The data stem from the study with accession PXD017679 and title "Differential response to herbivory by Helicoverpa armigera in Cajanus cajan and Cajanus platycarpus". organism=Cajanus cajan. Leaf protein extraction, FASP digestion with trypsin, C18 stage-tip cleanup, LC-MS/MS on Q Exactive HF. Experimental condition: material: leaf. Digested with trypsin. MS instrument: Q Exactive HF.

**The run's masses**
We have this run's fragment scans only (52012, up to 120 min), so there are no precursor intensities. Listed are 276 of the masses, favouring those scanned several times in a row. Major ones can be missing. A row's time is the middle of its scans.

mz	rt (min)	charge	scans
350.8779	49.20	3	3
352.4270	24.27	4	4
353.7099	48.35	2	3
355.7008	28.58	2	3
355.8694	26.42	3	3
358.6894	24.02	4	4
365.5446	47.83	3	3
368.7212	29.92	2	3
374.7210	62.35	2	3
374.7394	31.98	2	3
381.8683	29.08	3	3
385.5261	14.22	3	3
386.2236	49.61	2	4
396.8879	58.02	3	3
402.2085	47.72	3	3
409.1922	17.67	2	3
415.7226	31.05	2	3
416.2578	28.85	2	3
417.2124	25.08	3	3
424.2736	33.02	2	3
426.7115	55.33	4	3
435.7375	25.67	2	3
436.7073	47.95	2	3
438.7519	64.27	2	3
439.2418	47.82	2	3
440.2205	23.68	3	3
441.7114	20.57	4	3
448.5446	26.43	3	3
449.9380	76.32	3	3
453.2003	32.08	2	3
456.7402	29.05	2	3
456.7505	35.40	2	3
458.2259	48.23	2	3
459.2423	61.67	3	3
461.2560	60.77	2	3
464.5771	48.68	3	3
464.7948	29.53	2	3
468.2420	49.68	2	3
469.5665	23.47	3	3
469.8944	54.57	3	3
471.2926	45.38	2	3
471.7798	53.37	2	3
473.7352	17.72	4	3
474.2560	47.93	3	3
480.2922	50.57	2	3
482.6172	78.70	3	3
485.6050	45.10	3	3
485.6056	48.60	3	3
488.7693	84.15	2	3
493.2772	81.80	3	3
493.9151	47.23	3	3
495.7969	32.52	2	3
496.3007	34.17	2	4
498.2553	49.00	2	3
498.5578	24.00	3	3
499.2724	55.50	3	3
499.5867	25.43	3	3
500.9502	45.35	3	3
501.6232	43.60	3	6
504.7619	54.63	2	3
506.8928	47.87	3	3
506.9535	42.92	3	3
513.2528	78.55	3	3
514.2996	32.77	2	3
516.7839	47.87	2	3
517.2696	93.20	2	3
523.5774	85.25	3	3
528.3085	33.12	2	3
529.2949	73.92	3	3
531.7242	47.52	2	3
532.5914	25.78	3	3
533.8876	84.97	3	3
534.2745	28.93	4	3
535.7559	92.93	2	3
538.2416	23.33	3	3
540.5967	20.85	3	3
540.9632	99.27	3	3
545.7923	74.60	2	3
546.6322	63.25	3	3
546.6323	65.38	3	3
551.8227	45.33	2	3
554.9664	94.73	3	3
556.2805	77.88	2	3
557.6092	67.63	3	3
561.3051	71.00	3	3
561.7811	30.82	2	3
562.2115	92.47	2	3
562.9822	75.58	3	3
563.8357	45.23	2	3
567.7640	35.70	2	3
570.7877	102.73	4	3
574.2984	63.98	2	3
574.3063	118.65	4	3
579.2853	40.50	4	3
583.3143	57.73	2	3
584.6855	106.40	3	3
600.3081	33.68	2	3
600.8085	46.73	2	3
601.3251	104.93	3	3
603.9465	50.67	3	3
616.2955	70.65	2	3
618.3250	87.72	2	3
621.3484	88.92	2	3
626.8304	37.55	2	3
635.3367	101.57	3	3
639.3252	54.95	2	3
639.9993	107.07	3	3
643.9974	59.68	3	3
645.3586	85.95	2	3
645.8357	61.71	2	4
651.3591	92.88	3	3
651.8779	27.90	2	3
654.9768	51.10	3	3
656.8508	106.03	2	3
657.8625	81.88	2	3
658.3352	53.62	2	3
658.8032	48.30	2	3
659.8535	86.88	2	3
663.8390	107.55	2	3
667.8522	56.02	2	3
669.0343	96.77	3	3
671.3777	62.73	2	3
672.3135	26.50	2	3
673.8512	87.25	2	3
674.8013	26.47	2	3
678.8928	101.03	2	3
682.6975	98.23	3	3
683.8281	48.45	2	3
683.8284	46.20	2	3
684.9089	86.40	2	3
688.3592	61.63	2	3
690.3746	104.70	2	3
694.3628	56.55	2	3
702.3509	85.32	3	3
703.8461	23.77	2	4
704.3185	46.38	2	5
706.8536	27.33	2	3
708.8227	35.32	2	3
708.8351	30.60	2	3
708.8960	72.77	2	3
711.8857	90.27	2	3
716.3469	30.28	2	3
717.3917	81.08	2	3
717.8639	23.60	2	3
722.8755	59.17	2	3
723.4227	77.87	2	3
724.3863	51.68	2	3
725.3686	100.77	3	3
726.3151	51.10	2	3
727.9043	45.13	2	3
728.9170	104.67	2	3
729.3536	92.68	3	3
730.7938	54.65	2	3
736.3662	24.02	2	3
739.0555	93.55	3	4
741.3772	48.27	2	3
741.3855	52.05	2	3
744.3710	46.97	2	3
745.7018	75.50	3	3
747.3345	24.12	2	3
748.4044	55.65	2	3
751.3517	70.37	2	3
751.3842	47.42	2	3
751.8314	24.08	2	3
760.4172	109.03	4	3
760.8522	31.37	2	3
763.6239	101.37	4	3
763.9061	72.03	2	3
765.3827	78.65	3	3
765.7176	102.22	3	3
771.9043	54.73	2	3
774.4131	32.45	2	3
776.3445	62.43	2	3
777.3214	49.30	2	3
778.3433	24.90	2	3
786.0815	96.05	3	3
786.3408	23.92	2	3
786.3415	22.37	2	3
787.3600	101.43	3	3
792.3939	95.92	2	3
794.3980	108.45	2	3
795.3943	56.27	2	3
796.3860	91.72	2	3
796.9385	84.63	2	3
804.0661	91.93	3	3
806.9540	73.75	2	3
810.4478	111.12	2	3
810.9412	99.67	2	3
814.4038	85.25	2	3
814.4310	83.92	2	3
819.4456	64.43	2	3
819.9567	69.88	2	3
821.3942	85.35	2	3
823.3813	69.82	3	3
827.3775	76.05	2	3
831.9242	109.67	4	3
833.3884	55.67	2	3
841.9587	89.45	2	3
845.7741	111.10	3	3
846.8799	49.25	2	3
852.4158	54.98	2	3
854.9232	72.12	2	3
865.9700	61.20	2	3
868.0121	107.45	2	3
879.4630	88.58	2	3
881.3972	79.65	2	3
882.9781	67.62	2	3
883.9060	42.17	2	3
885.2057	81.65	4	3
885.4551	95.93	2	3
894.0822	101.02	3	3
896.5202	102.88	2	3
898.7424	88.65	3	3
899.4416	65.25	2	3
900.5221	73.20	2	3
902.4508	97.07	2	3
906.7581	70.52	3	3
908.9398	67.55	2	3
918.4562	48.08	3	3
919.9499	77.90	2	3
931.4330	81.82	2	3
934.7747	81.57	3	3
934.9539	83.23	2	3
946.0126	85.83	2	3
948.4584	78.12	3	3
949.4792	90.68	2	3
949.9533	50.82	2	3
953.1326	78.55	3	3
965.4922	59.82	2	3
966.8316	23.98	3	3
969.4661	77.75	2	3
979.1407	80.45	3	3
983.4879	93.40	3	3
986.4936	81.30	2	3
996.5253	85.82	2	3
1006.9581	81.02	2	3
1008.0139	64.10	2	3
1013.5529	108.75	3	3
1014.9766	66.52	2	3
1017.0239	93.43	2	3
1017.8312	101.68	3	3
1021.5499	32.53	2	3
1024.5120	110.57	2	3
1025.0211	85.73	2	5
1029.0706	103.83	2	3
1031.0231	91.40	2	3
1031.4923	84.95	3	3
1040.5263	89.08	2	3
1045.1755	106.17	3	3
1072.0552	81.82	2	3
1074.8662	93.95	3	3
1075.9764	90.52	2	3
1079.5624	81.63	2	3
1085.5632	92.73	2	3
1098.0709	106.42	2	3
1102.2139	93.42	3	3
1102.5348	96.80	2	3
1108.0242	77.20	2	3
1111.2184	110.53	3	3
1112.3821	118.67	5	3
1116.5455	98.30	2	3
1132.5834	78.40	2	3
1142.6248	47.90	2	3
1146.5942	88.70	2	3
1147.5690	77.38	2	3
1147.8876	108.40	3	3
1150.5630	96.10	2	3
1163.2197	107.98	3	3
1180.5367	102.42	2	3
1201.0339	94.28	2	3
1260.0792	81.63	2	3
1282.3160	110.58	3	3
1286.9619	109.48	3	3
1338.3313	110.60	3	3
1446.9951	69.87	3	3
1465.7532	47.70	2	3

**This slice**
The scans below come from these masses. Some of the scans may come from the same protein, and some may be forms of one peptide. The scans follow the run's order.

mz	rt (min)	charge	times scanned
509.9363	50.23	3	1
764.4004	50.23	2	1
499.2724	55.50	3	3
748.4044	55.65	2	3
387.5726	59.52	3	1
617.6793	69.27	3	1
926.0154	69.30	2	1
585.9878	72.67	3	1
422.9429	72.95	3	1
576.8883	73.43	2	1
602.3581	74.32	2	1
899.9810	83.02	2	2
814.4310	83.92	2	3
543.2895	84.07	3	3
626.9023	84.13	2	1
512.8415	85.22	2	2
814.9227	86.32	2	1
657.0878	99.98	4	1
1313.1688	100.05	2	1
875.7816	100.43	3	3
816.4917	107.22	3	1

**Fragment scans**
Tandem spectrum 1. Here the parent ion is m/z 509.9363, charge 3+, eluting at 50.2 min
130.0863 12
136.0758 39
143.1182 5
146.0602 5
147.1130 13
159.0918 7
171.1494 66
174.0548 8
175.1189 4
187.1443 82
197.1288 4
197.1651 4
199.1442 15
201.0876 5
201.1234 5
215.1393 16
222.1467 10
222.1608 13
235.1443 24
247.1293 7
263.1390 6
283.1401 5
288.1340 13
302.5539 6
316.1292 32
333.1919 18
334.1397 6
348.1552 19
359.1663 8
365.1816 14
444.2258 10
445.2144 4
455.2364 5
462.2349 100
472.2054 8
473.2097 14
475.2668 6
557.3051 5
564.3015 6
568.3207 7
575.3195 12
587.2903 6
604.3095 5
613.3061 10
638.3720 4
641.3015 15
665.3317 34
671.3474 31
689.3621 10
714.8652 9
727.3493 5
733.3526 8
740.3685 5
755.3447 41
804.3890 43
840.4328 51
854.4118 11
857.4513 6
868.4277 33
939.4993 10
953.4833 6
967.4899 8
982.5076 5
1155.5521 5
Matches:
#1 VVSDRNPANLPW(+31.99)K (prob. 0.90)
Protein: Glyceraldehyde-3-phosphate dehydrogenase (KK1_044143, A0A151QX09)
Peak annotations: y3 (462.2349), a2 (171.1494), y7-NH3 (840.4328), y11++ (665.3317), int(PW(+31.99)) (316.1292), b6 (671.3474), y2-NH3 (348.1552), b2 (199.1442), int(SDRN) (473.2097), y2 (365.1816), int(PW(+31.99)-CO) (288.1340), y1 (147.1130), y1-NH3 (130.0863), y4 (575.3195), y3-H2O (444.2258), y5 (689.3621), y10-NH3++ (613.3061), y12++ (714.8652), int(SDR) (359.1663), immonium W (159.0918), y7 (857.4513), y9++ (564.3015), b9 (953.4833), b5 (557.3051), int(NPA) (283.1401)

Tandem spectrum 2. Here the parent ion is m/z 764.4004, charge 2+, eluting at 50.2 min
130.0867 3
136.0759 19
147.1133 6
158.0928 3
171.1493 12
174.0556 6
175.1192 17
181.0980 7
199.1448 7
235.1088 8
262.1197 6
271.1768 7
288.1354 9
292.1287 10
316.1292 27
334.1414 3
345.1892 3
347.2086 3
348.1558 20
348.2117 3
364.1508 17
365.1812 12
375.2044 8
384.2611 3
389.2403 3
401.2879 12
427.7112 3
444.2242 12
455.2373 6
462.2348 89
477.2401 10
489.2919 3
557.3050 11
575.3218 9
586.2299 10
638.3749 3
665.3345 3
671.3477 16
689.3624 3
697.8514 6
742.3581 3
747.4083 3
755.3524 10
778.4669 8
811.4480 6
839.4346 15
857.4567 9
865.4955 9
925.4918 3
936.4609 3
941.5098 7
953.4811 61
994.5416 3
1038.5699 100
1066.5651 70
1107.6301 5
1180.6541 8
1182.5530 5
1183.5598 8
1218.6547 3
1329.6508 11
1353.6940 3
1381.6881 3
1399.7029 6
The same neutral mass as scan 1, in a different charge state and at about the same time. Shared peaks include scan 1's b9, y1, y2, y3, y4, y5, y7 and y11++.
Matches:
#1 VVSDRNPANLPW(+31.99)K (prob. 0.90)
Protein: Glyceraldehyde-3-phosphate dehydrogenase (KK1_044143, A0A151QX09)
Peak annotations: a10 (1038.5699), y3 (462.2348), b10 (1066.5651), b9 (953.4811), int(PW(+31.99)) (316.1292), y2-NH3 (348.1558), b6 (671.3477), b8 (839.4346), y3-H2O (444.2242), a2 (171.1493), y2 (365.1812), b5 (557.3050), y11 (1329.6508), b9++ (477.2401), y4 (575.3218), y7 (857.4567), int(PW(+31.99)-CO) (288.1354), b2 (199.1448), y1 (147.1133), a8 (811.4480), a9 (925.4918), y11++ (665.3345), b12 (1381.6881), a12 (1353.6940), y1-NH3 (130.0867), b9-NH3 (936.4609), y5 (689.3624)

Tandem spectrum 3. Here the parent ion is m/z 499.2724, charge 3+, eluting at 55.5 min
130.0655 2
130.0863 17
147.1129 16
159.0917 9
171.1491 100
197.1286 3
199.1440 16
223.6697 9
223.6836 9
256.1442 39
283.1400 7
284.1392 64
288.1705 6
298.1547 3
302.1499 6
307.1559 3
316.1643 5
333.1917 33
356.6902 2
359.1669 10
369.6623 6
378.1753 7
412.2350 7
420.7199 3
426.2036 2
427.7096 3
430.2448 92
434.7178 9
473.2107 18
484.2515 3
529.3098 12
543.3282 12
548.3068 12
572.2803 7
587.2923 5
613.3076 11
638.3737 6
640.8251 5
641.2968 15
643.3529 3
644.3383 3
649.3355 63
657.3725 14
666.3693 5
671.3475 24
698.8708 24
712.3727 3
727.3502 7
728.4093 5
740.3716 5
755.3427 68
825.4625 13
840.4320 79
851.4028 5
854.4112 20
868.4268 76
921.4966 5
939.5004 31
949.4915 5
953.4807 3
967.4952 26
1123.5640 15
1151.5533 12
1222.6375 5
Compared with scan 2, the neutral mass is about 31.99 Da lighter. Recurring here: that scan's b2, b6, b9 and y1. Moved by the same mass: that scan's y2 to 333.1917, y3 to 430.2448, y4 to 543.3282, y5 to 657.3725, y7 to 825.4625.
Matches:
#1 VVSDRNPANLPWK (prob. 0.99)
Protein: Glyceraldehyde-3-phosphate dehydrogenase (KK1_044143, A0A151QX09)
Peak annotations: a2 (171.1491), y3 (430.2448), int(PW) (284.1392), y11++ (649.3355), int(PW-CO) (256.1442), y2 (333.1917), y8 (939.5004), y12++ (698.8708), b6 (671.3475), int(SDRN) (473.2107), y1-NH3 (130.0863), y1 (147.1129), b2 (199.1440), y5 (657.3725), y7 (825.4625), y4 (543.3282), y9++ (548.3068), int(SDR) (359.1669), immonium W (159.0917), int(NPA) (283.1400), y3-H2O (412.2350), y2-NH3 (316.1643), y6 (728.4093), y11-NH3++ (640.8251), b9 (953.4807), a6 (643.3529)

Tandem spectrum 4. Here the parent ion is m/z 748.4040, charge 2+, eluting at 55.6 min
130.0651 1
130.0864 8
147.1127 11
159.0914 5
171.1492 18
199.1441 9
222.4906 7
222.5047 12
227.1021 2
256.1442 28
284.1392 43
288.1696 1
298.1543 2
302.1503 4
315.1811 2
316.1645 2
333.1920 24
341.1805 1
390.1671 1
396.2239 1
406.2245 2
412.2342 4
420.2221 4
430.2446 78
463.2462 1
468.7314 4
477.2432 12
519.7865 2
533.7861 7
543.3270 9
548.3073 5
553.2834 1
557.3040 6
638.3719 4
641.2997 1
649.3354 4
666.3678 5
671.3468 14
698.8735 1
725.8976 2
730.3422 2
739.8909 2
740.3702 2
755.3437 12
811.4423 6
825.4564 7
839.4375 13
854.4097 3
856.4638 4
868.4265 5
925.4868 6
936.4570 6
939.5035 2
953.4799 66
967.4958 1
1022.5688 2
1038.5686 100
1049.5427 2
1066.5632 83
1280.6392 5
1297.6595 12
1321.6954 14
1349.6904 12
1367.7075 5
The same neutral mass as scan 3, at another charge and at about the same time. The peaks in common include that scan's y2, y3, y4, y7, y8, y9++, y11++ and y12++.
Matches:
#1 VVSDRNPANLPWK (prob. 0.99)
Protein: Glyceraldehyde-3-phosphate dehydrogenase (KK1_044143, A0A151QX09)
Peak annotations: a10 (1038.5686), b10 (1066.5632), y3 (430.2446), b9 (953.4799), int(PW) (284.1392), int(PW-CO) (256.1442), y2 (333.1920), a2 (171.1492), a12 (1321.6954), b6 (671.3468), b8 (839.4375), b12 (1349.6904), y11 (1297.6595), b9++ (477.2432), y1 (147.1127), b2 (199.1441), y4 (543.3270), y1-NH3 (130.0864), y7 (825.4564), b10++ (533.7861), b9-NH3 (936.4570), a9 (925.4868), b5 (557.3040), a8 (811.4423), immonium W (159.0914), y9++ (548.3073), y11-NH3 (1280.6392), b9-NH3++ (468.7314), y11++ (649.3354), y3-H2O (412.2342), b8++ (420.2221), prec-NH3++ (739.8909), b10-NH3 (1049.5427), y2-H2O (315.1811), y2-NH3 (316.1645), y8 (939.5035), y12++ (698.8735), int(PANL) (396.2239)

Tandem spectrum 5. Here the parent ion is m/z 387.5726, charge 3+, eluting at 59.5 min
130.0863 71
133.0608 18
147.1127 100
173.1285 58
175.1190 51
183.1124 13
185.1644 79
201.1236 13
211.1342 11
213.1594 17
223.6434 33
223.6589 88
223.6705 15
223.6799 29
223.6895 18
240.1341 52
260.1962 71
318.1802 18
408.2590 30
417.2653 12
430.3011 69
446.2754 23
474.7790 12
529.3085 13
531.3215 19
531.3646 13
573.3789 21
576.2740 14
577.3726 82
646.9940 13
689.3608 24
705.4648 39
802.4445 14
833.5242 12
Matches:
#1 VLDQKFGIIK (prob. 0.99)
Protein: Glyceraldehyde-3-phosphate dehydrogenase (KK1_044143, A0A151QX09)
Peak annotations: y1 (147.1127), y5 (577.3726), a2 (185.1644), y1-NH3 (130.0863), y2 (260.1962), y4 (430.3011), y6 (705.4648), int(KFGI) (446.2754), y9++ (531.3215), int(FGI) (318.1802), b2 (213.1594), y8++ (474.7790), y7 (833.5242), y7++ (417.2653)

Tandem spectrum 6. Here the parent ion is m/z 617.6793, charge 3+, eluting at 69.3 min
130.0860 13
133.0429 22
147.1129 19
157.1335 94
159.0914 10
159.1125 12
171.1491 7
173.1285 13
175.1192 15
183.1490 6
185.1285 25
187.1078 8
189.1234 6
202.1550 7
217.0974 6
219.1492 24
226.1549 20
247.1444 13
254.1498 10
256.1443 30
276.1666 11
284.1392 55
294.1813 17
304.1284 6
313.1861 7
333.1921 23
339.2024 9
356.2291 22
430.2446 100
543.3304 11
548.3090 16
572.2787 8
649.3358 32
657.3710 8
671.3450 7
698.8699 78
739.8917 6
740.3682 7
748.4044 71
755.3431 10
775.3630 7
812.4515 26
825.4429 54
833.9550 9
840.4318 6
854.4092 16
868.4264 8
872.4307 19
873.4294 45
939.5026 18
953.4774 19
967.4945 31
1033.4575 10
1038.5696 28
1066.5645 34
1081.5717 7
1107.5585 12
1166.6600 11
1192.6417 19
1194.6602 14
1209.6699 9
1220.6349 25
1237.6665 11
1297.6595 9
Relative to scan 3, this peptide measures about 355.22 Da heavier. Shared peaks include scan 3's y2, y3, y4, y5, y8, y9++, y11++ and y12++.
Matches:
#1 AIK(+43.01)VVSDRNPANLPWK (prob. 0.90)
Protein: Glyceraldehyde-3-phosphate dehydrogenase (KK1_044143, A0A151QX09)
Peak annotations: y3 (430.2446), a2 (157.1335), y12++ (698.8699), y13++ (748.4044), int(PW) (284.1392), y14-NH3++ (825.4429), y11++ (649.3358), int(PW-CO) (256.1443), b2 (185.1285), b4-H2O++ (219.1492), y2 (333.1921), b3 (356.2291), y1 (147.1129), y8 (939.5026), y9++ (548.3090), b11 (1194.6602), y1-NH3 (130.0860), int(VS-CO) (159.1125), a11 (1166.6600), y4 (543.3304), immonium W (159.0914), b3-NH3 (339.2024), y14++ (833.9550), y11 (1297.6595), int(VS) (187.1078), y5 (657.3710), y13-NH3++ (739.8917)

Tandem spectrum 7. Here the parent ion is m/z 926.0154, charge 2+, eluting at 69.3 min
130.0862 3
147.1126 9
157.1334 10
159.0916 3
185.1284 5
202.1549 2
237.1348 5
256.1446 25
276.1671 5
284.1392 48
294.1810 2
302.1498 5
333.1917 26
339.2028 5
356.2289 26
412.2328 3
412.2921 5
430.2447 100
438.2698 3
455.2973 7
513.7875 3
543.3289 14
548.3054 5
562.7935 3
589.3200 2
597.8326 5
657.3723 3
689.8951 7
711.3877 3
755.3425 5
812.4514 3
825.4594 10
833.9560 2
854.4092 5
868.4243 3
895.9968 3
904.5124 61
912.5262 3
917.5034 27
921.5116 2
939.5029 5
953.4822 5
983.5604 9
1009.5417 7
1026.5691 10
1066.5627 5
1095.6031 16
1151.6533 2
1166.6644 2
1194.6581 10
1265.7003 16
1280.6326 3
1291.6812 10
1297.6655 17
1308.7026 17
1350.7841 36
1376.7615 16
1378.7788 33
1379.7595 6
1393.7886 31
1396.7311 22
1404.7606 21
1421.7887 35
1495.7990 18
The same neutral mass as scan 6, at another charge and at about the same time. Shared peaks include scan 6's y2, y3, y4, y5, y8, y9++, y11 and y14++.
Matches:
#1 AIK(+43.01)VVSDRNPANLPWK (prob. 0.90)
Protein: Glyceraldehyde-3-phosphate dehydrogenase (KK1_044143, A0A151QX09)
Peak annotations: y3 (430.2447), int(PW) (284.1392), b13 (1421.7887), a13 (1393.7886), prec-NH3++ (917.5034), b3 (356.2289), y2 (333.1917), int(PW-CO) (256.1446), y12 (1396.7311), b13-NH3 (1404.7606), y13 (1495.7990), b12 (1308.7026), y11 (1297.6655), y9 (1095.6031), y4 (543.3289), b12-NH3 (1291.6812), b11 (1194.6581), y7 (825.4594), b9 (1026.5691), a2 (157.1334), y1 (147.1126), b4 (455.2973), b9-NH3 (1009.5417), b2 (185.1284), y8 (939.5029), b11++ (597.8326), b3-NH3 (339.2028), y9++ (548.3054), immonium W (159.0916), b8 (912.5262), y1-NH3 (130.0862), y11-NH3 (1280.6326), b4-NH3 (438.2698), y5 (657.3723), b9++ (513.7875), y3-H2O (412.2328), a11 (1166.6644), y14++ (833.9560), b11-NH3++ (589.3200)

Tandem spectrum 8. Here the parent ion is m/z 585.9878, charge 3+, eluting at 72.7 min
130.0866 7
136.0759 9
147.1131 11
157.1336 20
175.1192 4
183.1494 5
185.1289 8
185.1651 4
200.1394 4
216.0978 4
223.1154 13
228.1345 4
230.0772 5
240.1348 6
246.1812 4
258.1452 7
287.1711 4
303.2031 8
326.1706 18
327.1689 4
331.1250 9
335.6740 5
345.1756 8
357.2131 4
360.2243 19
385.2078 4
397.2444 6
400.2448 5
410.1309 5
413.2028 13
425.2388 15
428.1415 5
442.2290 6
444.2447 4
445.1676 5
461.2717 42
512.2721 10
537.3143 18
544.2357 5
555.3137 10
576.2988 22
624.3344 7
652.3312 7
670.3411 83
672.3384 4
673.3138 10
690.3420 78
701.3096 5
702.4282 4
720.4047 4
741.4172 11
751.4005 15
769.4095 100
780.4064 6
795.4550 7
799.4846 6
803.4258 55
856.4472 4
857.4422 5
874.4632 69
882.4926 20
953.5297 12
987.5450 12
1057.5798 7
Matches:
#1 KESPLDVIAINDTGGVK (prob. 0.99)
Protein: Glyceraldehyde-3-phosphate dehydrogenase (KK1_044143, A0A151QX09)
Peak annotations: b7 (769.4095), b6 (670.3411), y7 (690.3420), y9 (874.4632), y8 (803.4258), y5 (461.2717), y6 (576.2988), b8 (882.4926), int(IA-CO) (157.1336), y4 (360.2243), int(PLD) (326.1706), int(PLDV) (425.2388), b7-H2O (751.4005), int(SPLD) (413.2028), b9 (953.5297), y10 (987.5450), a7 (741.4172), y1 (147.1131), y7-NH3 (673.3138), b5 (555.3137), int(NDT) (331.1250), y3 (303.2031), int(IA) (185.1289), b3 (345.1756), b2 (258.1452), b6-H2O (652.3312), y1-NH3 (130.0866), b2-H2O (240.1348), b4 (442.2290), b6++ (335.6740), y9-NH3 (857.4422), int(ND) (230.0772), int(TGG) (216.0978), int(IN-CO) (200.1394), int(IN) (228.1345), y2 (246.1812), y9-H2O (856.4472), b3-H2O (327.1689), b7++ (385.2078), y5-NH3 (444.2447)

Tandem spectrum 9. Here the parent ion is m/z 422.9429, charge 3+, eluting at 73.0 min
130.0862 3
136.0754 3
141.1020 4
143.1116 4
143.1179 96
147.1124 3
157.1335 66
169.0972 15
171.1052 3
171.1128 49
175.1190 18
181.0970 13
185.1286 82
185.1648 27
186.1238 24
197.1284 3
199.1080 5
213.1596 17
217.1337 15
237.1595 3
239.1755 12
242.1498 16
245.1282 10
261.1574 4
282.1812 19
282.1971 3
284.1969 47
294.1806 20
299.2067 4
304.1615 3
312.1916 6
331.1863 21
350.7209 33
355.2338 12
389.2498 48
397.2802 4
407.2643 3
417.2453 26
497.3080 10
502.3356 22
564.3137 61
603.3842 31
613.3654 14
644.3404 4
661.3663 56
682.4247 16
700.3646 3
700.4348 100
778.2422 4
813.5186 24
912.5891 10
Matches:
#1 AVALVLPTLK(+57.02)GK (prob. 0.70)
Protein: Glyceraldehyde-3-phosphate dehydrogenase (KK1_044143, A0A151QX09), if the peptide is right
Peak annotations: y6 (700.4348), a2 (143.1179), int(AL) (185.1286), int(AL-CO) (157.1335), b2 (171.1128), y3 (389.2498), int(VAL) (284.1969), y6++ (350.7209), y5 (603.3842), int(LV-CO) (185.1648), y7 (813.5186), y2-H2O (186.1238), y4 (502.3356), int(LPT-H2O) (294.1806), int(LV) (213.1596), y6-H2O (682.4247), b3 (242.1498), int(PT-H2O) (181.0970), b4 (355.2338), y8 (912.5891), int(PTLK(+57.02)) (497.3080), int(LPT) (312.1916), int(PT) (199.1080), int(LK(+57.02)) (299.2067), int(ALVL) (397.2802), y7++ (407.2643), y1 (147.1124), y1-NH3 (130.0862)

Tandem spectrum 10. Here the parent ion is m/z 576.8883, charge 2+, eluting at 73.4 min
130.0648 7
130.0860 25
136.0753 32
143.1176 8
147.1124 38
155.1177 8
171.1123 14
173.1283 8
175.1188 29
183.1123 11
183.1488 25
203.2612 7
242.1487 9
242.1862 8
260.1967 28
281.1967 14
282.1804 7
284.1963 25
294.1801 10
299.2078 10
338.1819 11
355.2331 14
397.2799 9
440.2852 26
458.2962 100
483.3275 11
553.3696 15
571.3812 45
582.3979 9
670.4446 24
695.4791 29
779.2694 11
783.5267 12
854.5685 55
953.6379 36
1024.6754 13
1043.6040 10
Matches:
#1 KAVALVLPTLK (prob. 0.99)
Protein: Glyceraldehyde-3-phosphate dehydrogenase (KK1_044143, A0A151QX09)
Peak annotations: y4 (458.2962), y8 (854.5685), y5 (571.3812), y1 (147.1124), y9 (953.6379), b7 (695.4791), y2 (260.1967), y4-H2O (440.2852), y1-NH3 (130.0860), int(VAL) (284.1963), y6 (670.4446), y5-H2O (553.3696), b3-H2O (281.1967), int(AV) (171.1123), int(AVAL) (355.2331), y10 (1024.6754), y7 (783.5267), b2-NH3 (183.1123), b5 (483.3275), b3 (299.2078), int(ALVL) (397.2799), b6 (582.3979), int(AVA) (242.1487), int(AV-CO) (143.1176), y2-H2O (242.1862), b3-NH3 (282.1804)

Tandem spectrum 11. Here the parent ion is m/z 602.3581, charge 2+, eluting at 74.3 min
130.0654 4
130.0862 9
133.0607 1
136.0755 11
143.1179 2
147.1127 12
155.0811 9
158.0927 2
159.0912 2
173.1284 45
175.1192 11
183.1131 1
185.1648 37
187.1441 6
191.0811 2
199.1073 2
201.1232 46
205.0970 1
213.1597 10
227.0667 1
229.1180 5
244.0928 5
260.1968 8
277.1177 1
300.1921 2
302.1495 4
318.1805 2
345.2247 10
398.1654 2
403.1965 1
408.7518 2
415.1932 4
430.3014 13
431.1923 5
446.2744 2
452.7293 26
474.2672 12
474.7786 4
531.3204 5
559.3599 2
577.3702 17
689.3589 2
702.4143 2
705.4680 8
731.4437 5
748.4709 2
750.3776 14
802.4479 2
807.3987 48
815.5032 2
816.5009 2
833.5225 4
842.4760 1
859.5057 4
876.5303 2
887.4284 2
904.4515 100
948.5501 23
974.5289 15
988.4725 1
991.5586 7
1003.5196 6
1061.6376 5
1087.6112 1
Matches: unidentified

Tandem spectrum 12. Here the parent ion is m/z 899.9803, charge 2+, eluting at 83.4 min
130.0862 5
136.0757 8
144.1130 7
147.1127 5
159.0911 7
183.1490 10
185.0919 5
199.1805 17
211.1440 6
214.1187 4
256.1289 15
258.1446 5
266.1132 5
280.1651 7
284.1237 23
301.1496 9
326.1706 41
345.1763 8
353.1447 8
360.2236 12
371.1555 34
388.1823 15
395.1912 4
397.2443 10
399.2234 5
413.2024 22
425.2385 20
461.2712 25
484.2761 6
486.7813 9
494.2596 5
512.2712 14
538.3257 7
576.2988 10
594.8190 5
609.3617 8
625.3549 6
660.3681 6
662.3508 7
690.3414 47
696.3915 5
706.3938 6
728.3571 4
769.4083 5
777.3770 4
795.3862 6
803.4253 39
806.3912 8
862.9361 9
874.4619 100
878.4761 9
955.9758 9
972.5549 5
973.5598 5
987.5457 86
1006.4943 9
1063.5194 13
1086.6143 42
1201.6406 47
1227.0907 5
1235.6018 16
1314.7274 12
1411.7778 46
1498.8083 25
Compared with scan 8, this peptide measures about 43.00 Da heavier. The peaks in common include that scan's y1, y4, y5, y6, y7, y8, y9 and y10. Shifted by that mass: that scan's b2 to 301.1496, b3 to 388.1823.
Matches:
#1 K(+43.01)ESPLDVIAINDTGGVK (prob. 0.85)
Protein: Glyceraldehyde-3-phosphate dehydrogenase (KK1_044143, A0A151QX09)
Peak annotations: y9 (874.4619), y10 (987.5457), y12 (1201.6406), y7 (690.3414), y14 (1411.7778), y11 (1086.6143), int(PLD) (326.1706), y8 (803.4253), b3-NH3 (371.1555), y5 (461.2712), y15 (1498.8083), b2-NH3 (284.1237), int(SPLD) (413.2024), int(PLDV) (425.2385), b3 (388.1823), y13 (1314.7274), y4 (360.2236), y6 (576.2988), int(PL-CO) (183.1490), b2 (301.1496), int(PLDVIA) (609.3617), int(PLDVI) (538.3257), a1 (144.1130), b7-NH3 (795.3862), int(PL) (211.1440), y14++ (706.3938), y1-NH3 (130.0862), y1 (147.1127), int(SP) (185.0919), int(DVIA) (399.2234), int(GGV) (214.1187)

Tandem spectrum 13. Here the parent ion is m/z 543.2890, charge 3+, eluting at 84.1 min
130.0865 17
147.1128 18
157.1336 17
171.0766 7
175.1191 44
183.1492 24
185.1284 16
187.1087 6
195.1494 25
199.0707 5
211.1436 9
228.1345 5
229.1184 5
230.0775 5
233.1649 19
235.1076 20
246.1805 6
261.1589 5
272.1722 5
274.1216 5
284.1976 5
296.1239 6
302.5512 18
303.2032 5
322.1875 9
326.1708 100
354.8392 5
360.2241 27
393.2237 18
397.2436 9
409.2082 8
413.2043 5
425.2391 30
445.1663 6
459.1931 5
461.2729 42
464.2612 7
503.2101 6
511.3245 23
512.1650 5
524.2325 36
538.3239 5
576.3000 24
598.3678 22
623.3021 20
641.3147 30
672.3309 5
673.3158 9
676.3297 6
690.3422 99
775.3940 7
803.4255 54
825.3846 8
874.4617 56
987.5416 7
Against scan 8, the neutral mass is about 128.10 Da lighter. Recurring here: scan 8's y3, y4, y5, y6, y7, y8, y9 and y10. Shifted by that mass: scan 8's b7 to 641.3147 (b6 here).
Matches:
#1 ESPLDVIAINDTGGVK (prob. 0.99)
Protein: Glyceraldehyde-3-phosphate dehydrogenase (KK1_044143, A0A151QX09)
Peak annotations: int(PLD) (326.1708), y7 (690.3422), y9 (874.4617), y8 (803.4255), y5 (461.2729), b5-H2O (524.2325), int(PLDV) (425.2391), b6 (641.3147), y4 (360.2241), int(PL-CO) (183.1492), y6 (576.3000), b6-H2O (623.3021), y1 (147.1128), int(IA-CO) (157.1336), y1-NH3 (130.0865), int(IA) (185.1284), y7-NH3 (673.3158), int(PL) (211.1436), b4-H2O (409.2082), y10 (987.5416), y2 (246.1805), b3-H2O (296.1239), y3 (303.2032), int(IN) (228.1345), int(SPLD) (413.2043), y7-H2O (672.3309), int(VIA) (284.1976), int(ND) (230.0775), int(PLDVI) (538.3239), b2-H2O (199.0707), int(LD) (229.1184)

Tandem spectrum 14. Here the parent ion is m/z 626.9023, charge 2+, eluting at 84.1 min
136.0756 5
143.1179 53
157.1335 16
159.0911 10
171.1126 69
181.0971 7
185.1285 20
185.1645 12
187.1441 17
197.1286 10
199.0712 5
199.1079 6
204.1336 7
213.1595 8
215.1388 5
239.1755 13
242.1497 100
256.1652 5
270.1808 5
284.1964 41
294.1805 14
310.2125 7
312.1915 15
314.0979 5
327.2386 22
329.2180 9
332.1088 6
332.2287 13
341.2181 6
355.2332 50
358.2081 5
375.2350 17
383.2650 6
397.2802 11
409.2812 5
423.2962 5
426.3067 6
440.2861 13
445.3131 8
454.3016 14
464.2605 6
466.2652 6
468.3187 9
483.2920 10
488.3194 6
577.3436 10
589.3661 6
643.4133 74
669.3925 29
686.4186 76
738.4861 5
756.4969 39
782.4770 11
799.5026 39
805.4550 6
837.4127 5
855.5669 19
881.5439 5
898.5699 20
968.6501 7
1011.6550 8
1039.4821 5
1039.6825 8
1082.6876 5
Matches:
#1 AVALVLPTLK(+43.01)GK (prob. 0.85)
Protein: Glyceraldehyde-3-phosphate dehydrogenase (KK1_044143, A0A151QX09)
Peak annotations: b3 (242.1497), y6 (686.4186), b2 (171.1126), a2 (143.1179), b4 (355.2332), int(VAL) (284.1964), y7 (799.5026), y6-NH3 (669.3925), a4 (327.2386), int(AL) (185.1285), y8 (898.5699), y3 (375.2350), int(TL-CO) (187.1441), int(AL-CO) (157.1335), int(LPT) (312.1915), b5 (454.3016), int(LPT-H2O) (294.1805), int(LV-CO) (185.1645), y7-NH3 (782.4770), int(ALVL) (397.2802), int(TL-H2O) (197.1286), int(PTLK(+43.01)) (483.2920), int(LV) (213.1595), y9 (1011.6550), y2 (204.1336), int(VLP) (310.2125), int(PT-H2O) (181.0971), a5 (426.3067), int(PT) (199.1079), y4 (488.3194), int(VALV) (383.2650), y5 (589.3661), y8-NH3 (881.5439), int(TL) (215.1388), y3-NH3 (358.2081), int(LVLP) (423.2962), y10 (1082.6876)

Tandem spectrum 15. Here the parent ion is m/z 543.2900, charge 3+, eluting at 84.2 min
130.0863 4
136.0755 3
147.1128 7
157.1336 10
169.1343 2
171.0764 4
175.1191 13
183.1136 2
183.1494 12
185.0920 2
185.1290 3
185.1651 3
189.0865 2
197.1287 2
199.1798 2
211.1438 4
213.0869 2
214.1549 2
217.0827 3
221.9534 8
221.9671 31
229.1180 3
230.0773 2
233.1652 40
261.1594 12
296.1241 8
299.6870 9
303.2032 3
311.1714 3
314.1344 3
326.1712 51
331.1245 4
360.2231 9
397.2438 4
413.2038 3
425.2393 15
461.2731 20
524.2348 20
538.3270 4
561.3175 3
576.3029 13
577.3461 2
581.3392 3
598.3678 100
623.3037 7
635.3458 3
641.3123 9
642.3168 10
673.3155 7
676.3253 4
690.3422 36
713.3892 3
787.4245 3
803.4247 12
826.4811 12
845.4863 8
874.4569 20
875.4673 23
Same precursor as scan 13 and at about the same time. The peaks in common include that scan's y1, y3, y4, y5, y6, y7, y8 and y9.
Matches:
#1 ESPLDVIAINDTGGVK (prob. 0.99)
Protein: Glyceraldehyde-3-phosphate dehydrogenase (KK1_044143, A0A151QX09)
Peak annotations: int(PLD) (326.1712), y7 (690.3422), b5-H2O (524.2348), y5 (461.2731), y9 (874.4569), int(PLDV) (425.2393), y6 (576.3029), y8 (803.4247), y4 (360.2231), b6 (641.3123), b3-H2O (296.1241), y1 (147.1128), y7-NH3 (673.3155), b6-H2O (623.3037), y1-NH3 (130.0863), int(NDT) (331.1245), int(PLDVI) (538.3270), y3 (303.2032), b3 (314.1344), int(SPLD) (413.2038), b2 (217.0827), a2 (189.0865)

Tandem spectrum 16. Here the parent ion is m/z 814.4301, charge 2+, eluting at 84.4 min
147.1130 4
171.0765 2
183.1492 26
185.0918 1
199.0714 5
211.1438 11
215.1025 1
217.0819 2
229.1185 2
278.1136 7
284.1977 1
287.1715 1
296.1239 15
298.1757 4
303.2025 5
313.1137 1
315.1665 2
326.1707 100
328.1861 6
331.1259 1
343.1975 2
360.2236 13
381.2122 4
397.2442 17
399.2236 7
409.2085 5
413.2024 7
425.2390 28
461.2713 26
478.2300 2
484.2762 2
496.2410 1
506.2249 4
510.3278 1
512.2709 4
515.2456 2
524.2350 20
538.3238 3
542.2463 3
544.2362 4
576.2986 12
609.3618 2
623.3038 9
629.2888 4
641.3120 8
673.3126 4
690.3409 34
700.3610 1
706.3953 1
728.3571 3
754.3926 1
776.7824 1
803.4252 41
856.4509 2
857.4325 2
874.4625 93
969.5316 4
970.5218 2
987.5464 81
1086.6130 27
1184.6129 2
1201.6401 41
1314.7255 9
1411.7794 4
Same neutral mass as scan 13, at another charge and at about the same time. The peaks in common include scan 13's y3, y4, y5, y6, y7, y8, y9 and y10.
Matches:
#1 ESPLDVIAINDTGGVK (prob. 0.99)
Protein: Glyceraldehyde-3-phosphate dehydrogenase (KK1_044143, A0A151QX09)
Peak annotations: int(PLD) (326.1707), y9 (874.4625), y10 (987.5464), y8 (803.4252), y12 (1201.6401), y7 (690.3409), int(PLDV) (425.2390), y11 (1086.6130), y5 (461.2713), int(PL-CO) (183.1492), b5-H2O (524.2350), b3-H2O (296.1239), y4 (360.2236), y6 (576.2986), int(PL) (211.1438), b6-H2O (623.3038), y13 (1314.7255), b6 (641.3120), int(DVIA) (399.2236), int(SPLD) (413.2024), int(LDV) (328.1861), y3 (303.2025), b2-H2O (199.0714), b4-H2O (409.2085), y7-NH3 (673.3126), y1 (147.1130), y14 (1411.7794), int(SPL) (298.1757), y10-H2O (969.5316), b5 (542.2463), int(PLDVI) (538.3238), int(PLDVIA) (609.3618), y10-NH3 (970.5218), y4-NH3 (343.1975), y12-NH3 (1184.6129), b2 (217.0819), y9-H2O (856.4509), int(LD) (229.1185), int(TGGV) (315.1665), y9-NH3 (857.4325), b7 (754.3926), int(DV) (215.1025), y14++ (706.3953), int(SP) (185.0918), int(NDT-H2O) (313.1137), int(VIA) (284.1977), int(NDT) (331.1259)

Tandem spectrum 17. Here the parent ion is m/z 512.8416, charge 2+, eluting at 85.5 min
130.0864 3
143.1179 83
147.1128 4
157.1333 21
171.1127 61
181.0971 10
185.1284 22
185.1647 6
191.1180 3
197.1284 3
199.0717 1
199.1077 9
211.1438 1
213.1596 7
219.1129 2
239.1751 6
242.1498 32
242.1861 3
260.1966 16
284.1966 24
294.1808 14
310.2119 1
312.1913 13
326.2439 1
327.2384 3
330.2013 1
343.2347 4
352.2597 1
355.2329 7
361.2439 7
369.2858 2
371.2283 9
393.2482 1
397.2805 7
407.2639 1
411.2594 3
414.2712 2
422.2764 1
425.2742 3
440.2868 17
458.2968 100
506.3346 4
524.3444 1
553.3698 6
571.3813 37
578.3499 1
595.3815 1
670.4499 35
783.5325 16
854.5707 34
Relative to scan 10, this peptide measures about 128.09 Da lighter. Recurring here: scan 10's y1, y2, y4, y5, y6, y7 and y8. Shifted by that mass: that scan's b3 to 171.1127 (b2 here), b5 to 355.2329 (b4 here).
Matches:
#1 AVALVLPTLK (prob. 0.99)
Protein: Glyceraldehyde-3-phosphate dehydrogenase (KK1_044143, A0A151QX09)
Peak annotations: y4 (458.2968), a2 (143.1179), b2 (171.1127), y5 (571.3813), y6 (670.4499), y8 (854.5707), b3 (242.1498), int(VAL) (284.1966), int(AL) (185.1284), int(AL-CO) (157.1333), y4-H2O (440.2868), y2 (260.1966), y7 (783.5325), int(LPT-H2O) (294.1808), int(LPT) (312.1913), int(PT-H2O) (181.0971), int(PT) (199.1077), b4 (355.2329), int(LV) (213.1596), y3 (361.2439), int(ALVL) (397.2805), int(LV-CO) (185.1647), y5-H2O (553.3698), y1 (147.1128), y3-H2O (343.2347), y2-H2O (242.1861), int(LPTL) (425.2742), a4 (327.2384), int(VLPT) (411.2594), y1-NH3 (130.0864), int(LP) (211.1438), int(VLP) (310.2119), int(LVL) (326.2439)

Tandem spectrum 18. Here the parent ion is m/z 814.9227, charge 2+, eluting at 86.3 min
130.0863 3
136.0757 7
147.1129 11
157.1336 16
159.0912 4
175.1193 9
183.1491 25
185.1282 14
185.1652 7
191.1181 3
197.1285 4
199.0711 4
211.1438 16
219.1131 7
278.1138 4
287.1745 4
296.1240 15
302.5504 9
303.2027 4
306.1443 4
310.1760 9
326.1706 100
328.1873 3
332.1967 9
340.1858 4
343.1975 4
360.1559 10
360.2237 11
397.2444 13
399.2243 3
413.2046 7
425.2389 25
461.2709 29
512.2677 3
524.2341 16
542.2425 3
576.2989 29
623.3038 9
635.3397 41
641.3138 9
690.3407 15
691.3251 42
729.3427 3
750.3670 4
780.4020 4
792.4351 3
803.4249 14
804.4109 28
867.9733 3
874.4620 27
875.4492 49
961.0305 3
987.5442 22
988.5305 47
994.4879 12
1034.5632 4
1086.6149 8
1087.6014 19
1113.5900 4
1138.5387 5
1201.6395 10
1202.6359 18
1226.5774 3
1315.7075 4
Compared with scan 15, this peptide measures about 0.98 Da heavier. The peaks in common include that scan's b6, y1, y3, y4, y5 and y6. Moved by the same mass: that scan's y7 to 691.3251, y8 to 804.4109, y9 to 875.4492.
Matches:
#1 ESPLDVIAIN(+0.98)DTGGVK (prob. 0.98)
Protein: Glyceraldehyde-3-phosphate dehydrogenase (KK1_044143, A0A151QX09)
Peak annotations: int(PLD) (326.1706), y9 (875.4492), y10 (988.5305), y7 (691.3251), y6 (576.2989), y5 (461.2709), y8 (804.4109), int(PLDV) (425.2389), int(PL-CO) (183.1491), y11 (1087.6014), y12 (1202.6359), int(IA-CO) (157.1336), b5-H2O (524.2341), int(PL) (211.1438), b3-H2O (296.1240), int(IA) (185.1282), y1 (147.1129), y4 (360.2237), b6 (641.3138), b6-H2O (623.3038), int(SPLD) (413.2046), y13 (1315.7075), y3 (303.2027), y4-NH3 (343.1975), b2-H2O (199.0711), b5 (542.2425), y1-NH3 (130.0863), int(DVIA) (399.2243), int(LDV) (328.1873)

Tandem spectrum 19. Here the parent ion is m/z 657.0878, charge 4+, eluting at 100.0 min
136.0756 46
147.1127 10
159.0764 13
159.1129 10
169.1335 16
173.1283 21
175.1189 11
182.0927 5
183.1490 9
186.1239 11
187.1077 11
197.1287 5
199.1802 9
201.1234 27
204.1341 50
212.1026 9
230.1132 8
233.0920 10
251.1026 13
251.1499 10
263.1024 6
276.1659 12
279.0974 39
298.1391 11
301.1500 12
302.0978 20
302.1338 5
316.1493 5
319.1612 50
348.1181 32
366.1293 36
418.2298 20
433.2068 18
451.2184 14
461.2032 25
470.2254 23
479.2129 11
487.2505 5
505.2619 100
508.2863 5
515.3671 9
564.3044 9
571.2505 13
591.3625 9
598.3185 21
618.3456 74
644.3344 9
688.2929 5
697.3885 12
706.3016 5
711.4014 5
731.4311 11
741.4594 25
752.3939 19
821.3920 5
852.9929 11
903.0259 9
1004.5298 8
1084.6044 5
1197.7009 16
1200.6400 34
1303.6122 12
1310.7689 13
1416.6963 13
Matches: no confident match

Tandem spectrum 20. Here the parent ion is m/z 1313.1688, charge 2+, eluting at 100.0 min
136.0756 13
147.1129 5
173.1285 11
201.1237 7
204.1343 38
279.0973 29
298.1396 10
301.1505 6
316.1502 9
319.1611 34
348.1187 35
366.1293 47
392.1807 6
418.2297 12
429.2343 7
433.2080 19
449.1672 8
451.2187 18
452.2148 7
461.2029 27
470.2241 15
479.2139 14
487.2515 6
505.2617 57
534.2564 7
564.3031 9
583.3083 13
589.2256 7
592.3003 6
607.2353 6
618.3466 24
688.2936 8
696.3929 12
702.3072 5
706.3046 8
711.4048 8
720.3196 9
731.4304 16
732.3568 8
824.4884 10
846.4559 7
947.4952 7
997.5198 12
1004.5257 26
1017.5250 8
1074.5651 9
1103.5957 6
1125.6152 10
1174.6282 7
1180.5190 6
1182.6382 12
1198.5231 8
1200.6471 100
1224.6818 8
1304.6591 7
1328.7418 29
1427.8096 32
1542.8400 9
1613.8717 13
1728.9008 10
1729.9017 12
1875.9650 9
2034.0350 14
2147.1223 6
Matches: no confident match

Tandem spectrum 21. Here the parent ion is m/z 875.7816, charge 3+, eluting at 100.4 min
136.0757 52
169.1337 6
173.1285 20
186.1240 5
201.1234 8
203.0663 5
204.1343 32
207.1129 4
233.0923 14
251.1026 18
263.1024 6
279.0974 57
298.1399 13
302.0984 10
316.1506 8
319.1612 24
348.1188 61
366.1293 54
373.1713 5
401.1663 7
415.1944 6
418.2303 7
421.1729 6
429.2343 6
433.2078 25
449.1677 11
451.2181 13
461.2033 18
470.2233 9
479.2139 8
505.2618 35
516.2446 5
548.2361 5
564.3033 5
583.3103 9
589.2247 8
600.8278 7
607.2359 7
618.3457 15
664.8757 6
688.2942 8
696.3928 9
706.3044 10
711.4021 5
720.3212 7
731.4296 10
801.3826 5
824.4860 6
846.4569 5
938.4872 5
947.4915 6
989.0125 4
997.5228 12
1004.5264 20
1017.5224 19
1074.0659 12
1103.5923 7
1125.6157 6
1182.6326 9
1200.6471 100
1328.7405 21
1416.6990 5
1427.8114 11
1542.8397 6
Matches: no confident match

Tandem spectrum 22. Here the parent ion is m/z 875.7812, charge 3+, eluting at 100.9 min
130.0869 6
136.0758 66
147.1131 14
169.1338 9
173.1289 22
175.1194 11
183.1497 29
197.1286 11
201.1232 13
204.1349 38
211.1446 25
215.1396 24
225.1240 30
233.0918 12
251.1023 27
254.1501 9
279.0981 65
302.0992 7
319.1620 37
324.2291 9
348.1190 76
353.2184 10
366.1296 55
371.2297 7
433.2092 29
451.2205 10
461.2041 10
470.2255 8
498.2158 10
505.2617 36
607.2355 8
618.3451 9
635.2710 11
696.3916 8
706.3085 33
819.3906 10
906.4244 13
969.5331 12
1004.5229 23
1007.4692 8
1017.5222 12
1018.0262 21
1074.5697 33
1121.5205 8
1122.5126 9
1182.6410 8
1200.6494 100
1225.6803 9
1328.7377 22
Matches: no reliable match

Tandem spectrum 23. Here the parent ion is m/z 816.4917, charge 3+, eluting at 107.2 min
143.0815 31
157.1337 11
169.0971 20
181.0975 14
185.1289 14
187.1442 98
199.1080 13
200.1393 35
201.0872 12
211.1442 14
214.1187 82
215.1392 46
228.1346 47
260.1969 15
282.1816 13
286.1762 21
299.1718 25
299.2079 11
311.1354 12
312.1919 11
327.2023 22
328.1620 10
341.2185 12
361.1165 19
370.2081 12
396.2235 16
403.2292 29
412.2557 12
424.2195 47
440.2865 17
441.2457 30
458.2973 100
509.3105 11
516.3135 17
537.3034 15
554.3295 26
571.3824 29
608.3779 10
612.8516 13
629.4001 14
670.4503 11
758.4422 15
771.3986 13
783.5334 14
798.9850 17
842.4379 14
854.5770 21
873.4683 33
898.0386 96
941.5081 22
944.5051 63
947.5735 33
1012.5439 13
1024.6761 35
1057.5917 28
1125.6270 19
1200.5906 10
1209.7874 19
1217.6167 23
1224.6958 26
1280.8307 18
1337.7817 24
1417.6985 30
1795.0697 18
Against scan 10, the neutral mass is about 1294.69 Da heavier. Shared peaks include that scan's y2, y4, y5, y6, y7, y8 and y10.
Matches:
#1 AAALNIVPTSTGAAK(+57.02)AVALVLPTLK (prob. 0.90)
Protein: Glyceraldehyde-3-phosphate dehydrogenase (KK1_044143, A0A151QX09)
Peak annotations: y4 (458.2973), int(TL-CO) (187.1442), y18++ (898.0386), b3 (214.1187), b5-NH3 (424.2195), int(LN) (228.1346), int(TL) (215.1392), int(LN-CO) (200.1393), y10 (1024.6761), y19++ (947.5735), b2 (143.0815), b5 (441.2457), y5 (571.3824), b6 (554.3295), int(ALN) (299.1718), b4 (327.2023), y8 (854.5770), y11 (1209.7874), y12 (1280.8307), y18 (1795.0697), y16++ (798.9850), y4-H2O (440.2865), y2 (260.1969), b6-NH3 (537.3034), int(LP) (211.1442), y7 (783.5334), int(AL) (185.1289), int(PT-H2O) (181.0975), int(PT) (199.1080), int(LNI) (341.2185), int(AALN) (370.2081), int(ALNI) (412.2557), y6 (670.4503), int(AL-CO) (157.1337), a4 (299.2079), int(LPT) (312.1919)

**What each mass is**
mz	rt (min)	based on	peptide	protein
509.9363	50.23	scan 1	VVSDRNPANLPW(+31.99)K	Glyceraldehyde-3-phosphate dehydrogenase (A0A151QX09)
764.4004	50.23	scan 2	VVSDRNPANLPW(+31.99)K	Glyceraldehyde-3-phosphate dehydrogenase (A0A151QX09)
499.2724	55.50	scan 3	VVSDRNPANLPWK	Glyceraldehyde-3-phosphate dehydrogenase (A0A151QX09)
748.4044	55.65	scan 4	VVSDRNPANLPWK	Glyceraldehyde-3-phosphate dehydrogenase (A0A151QX09)
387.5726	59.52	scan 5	VLDQKFGIIK	Glyceraldehyde-3-phosphate dehydrogenase (A0A151QX09)
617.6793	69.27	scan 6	AIK(+43.01)VVSDRNPANLPWK	Glyceraldehyde-3-phosphate dehydrogenase (A0A151QX09)
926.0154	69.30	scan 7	AIK(+43.01)VVSDRNPANLPWK	Glyceraldehyde-3-phosphate dehydrogenase (A0A151QX09)
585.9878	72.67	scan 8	KESPLDVIAINDTGGVK	Glyceraldehyde-3-phosphate dehydrogenase (A0A151QX09)
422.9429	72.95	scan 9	AVALVLPTLK(+57.02)GK (uncertain)	Glyceraldehyde-3-phosphate dehydrogenase (A0A151QX09), if the peptide is right
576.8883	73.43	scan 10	KAVALVLPTLK	Glyceraldehyde-3-phosphate dehydrogenase (A0A151QX09)
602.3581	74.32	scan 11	no label	-
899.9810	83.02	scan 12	K(+43.01)ESPLDVIAINDTGGVK	Glyceraldehyde-3-phosphate dehydrogenase (A0A151QX09)
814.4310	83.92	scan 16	ESPLDVIAINDTGGVK	Glyceraldehyde-3-phosphate dehydrogenase (A0A151QX09)
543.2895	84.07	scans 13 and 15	ESPLDVIAINDTGGVK	Glyceraldehyde-3-phosphate dehydrogenase (A0A151QX09)
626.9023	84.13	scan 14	AVALVLPTLK(+43.01)GK	Glyceraldehyde-3-phosphate dehydrogenase (A0A151QX09)
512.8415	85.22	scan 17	AVALVLPTLK	Glyceraldehyde-3-phosphate dehydrogenase (A0A151QX09)
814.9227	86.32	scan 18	ESPLDVIAIN(+0.98)DTGGVK	Glyceraldehyde-3-phosphate dehydrogenase (A0A151QX09)
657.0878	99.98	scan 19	no label	-
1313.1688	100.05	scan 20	no label	-
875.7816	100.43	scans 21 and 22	no label	-
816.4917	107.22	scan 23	AAALNIVPTSTGAAK(+57.02)AVALVLPTLK	Glyceraldehyde-3-phosphate dehydrogenase (A0A151QX09)

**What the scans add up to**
- Scans 1, 2, 3, 4, 5, 6, 7, 8, 10, 12, 13, 14, 15, 16, 17, 18 and 23: 9 peptides of Glyceraldehyde-3-phosphate dehydrogenase (KK1_044143, A0A151QX09). These scans cover residues 91-107, 140-155, 231-240 and 268-294 of its 403 residues. Scan 9 may belong here too.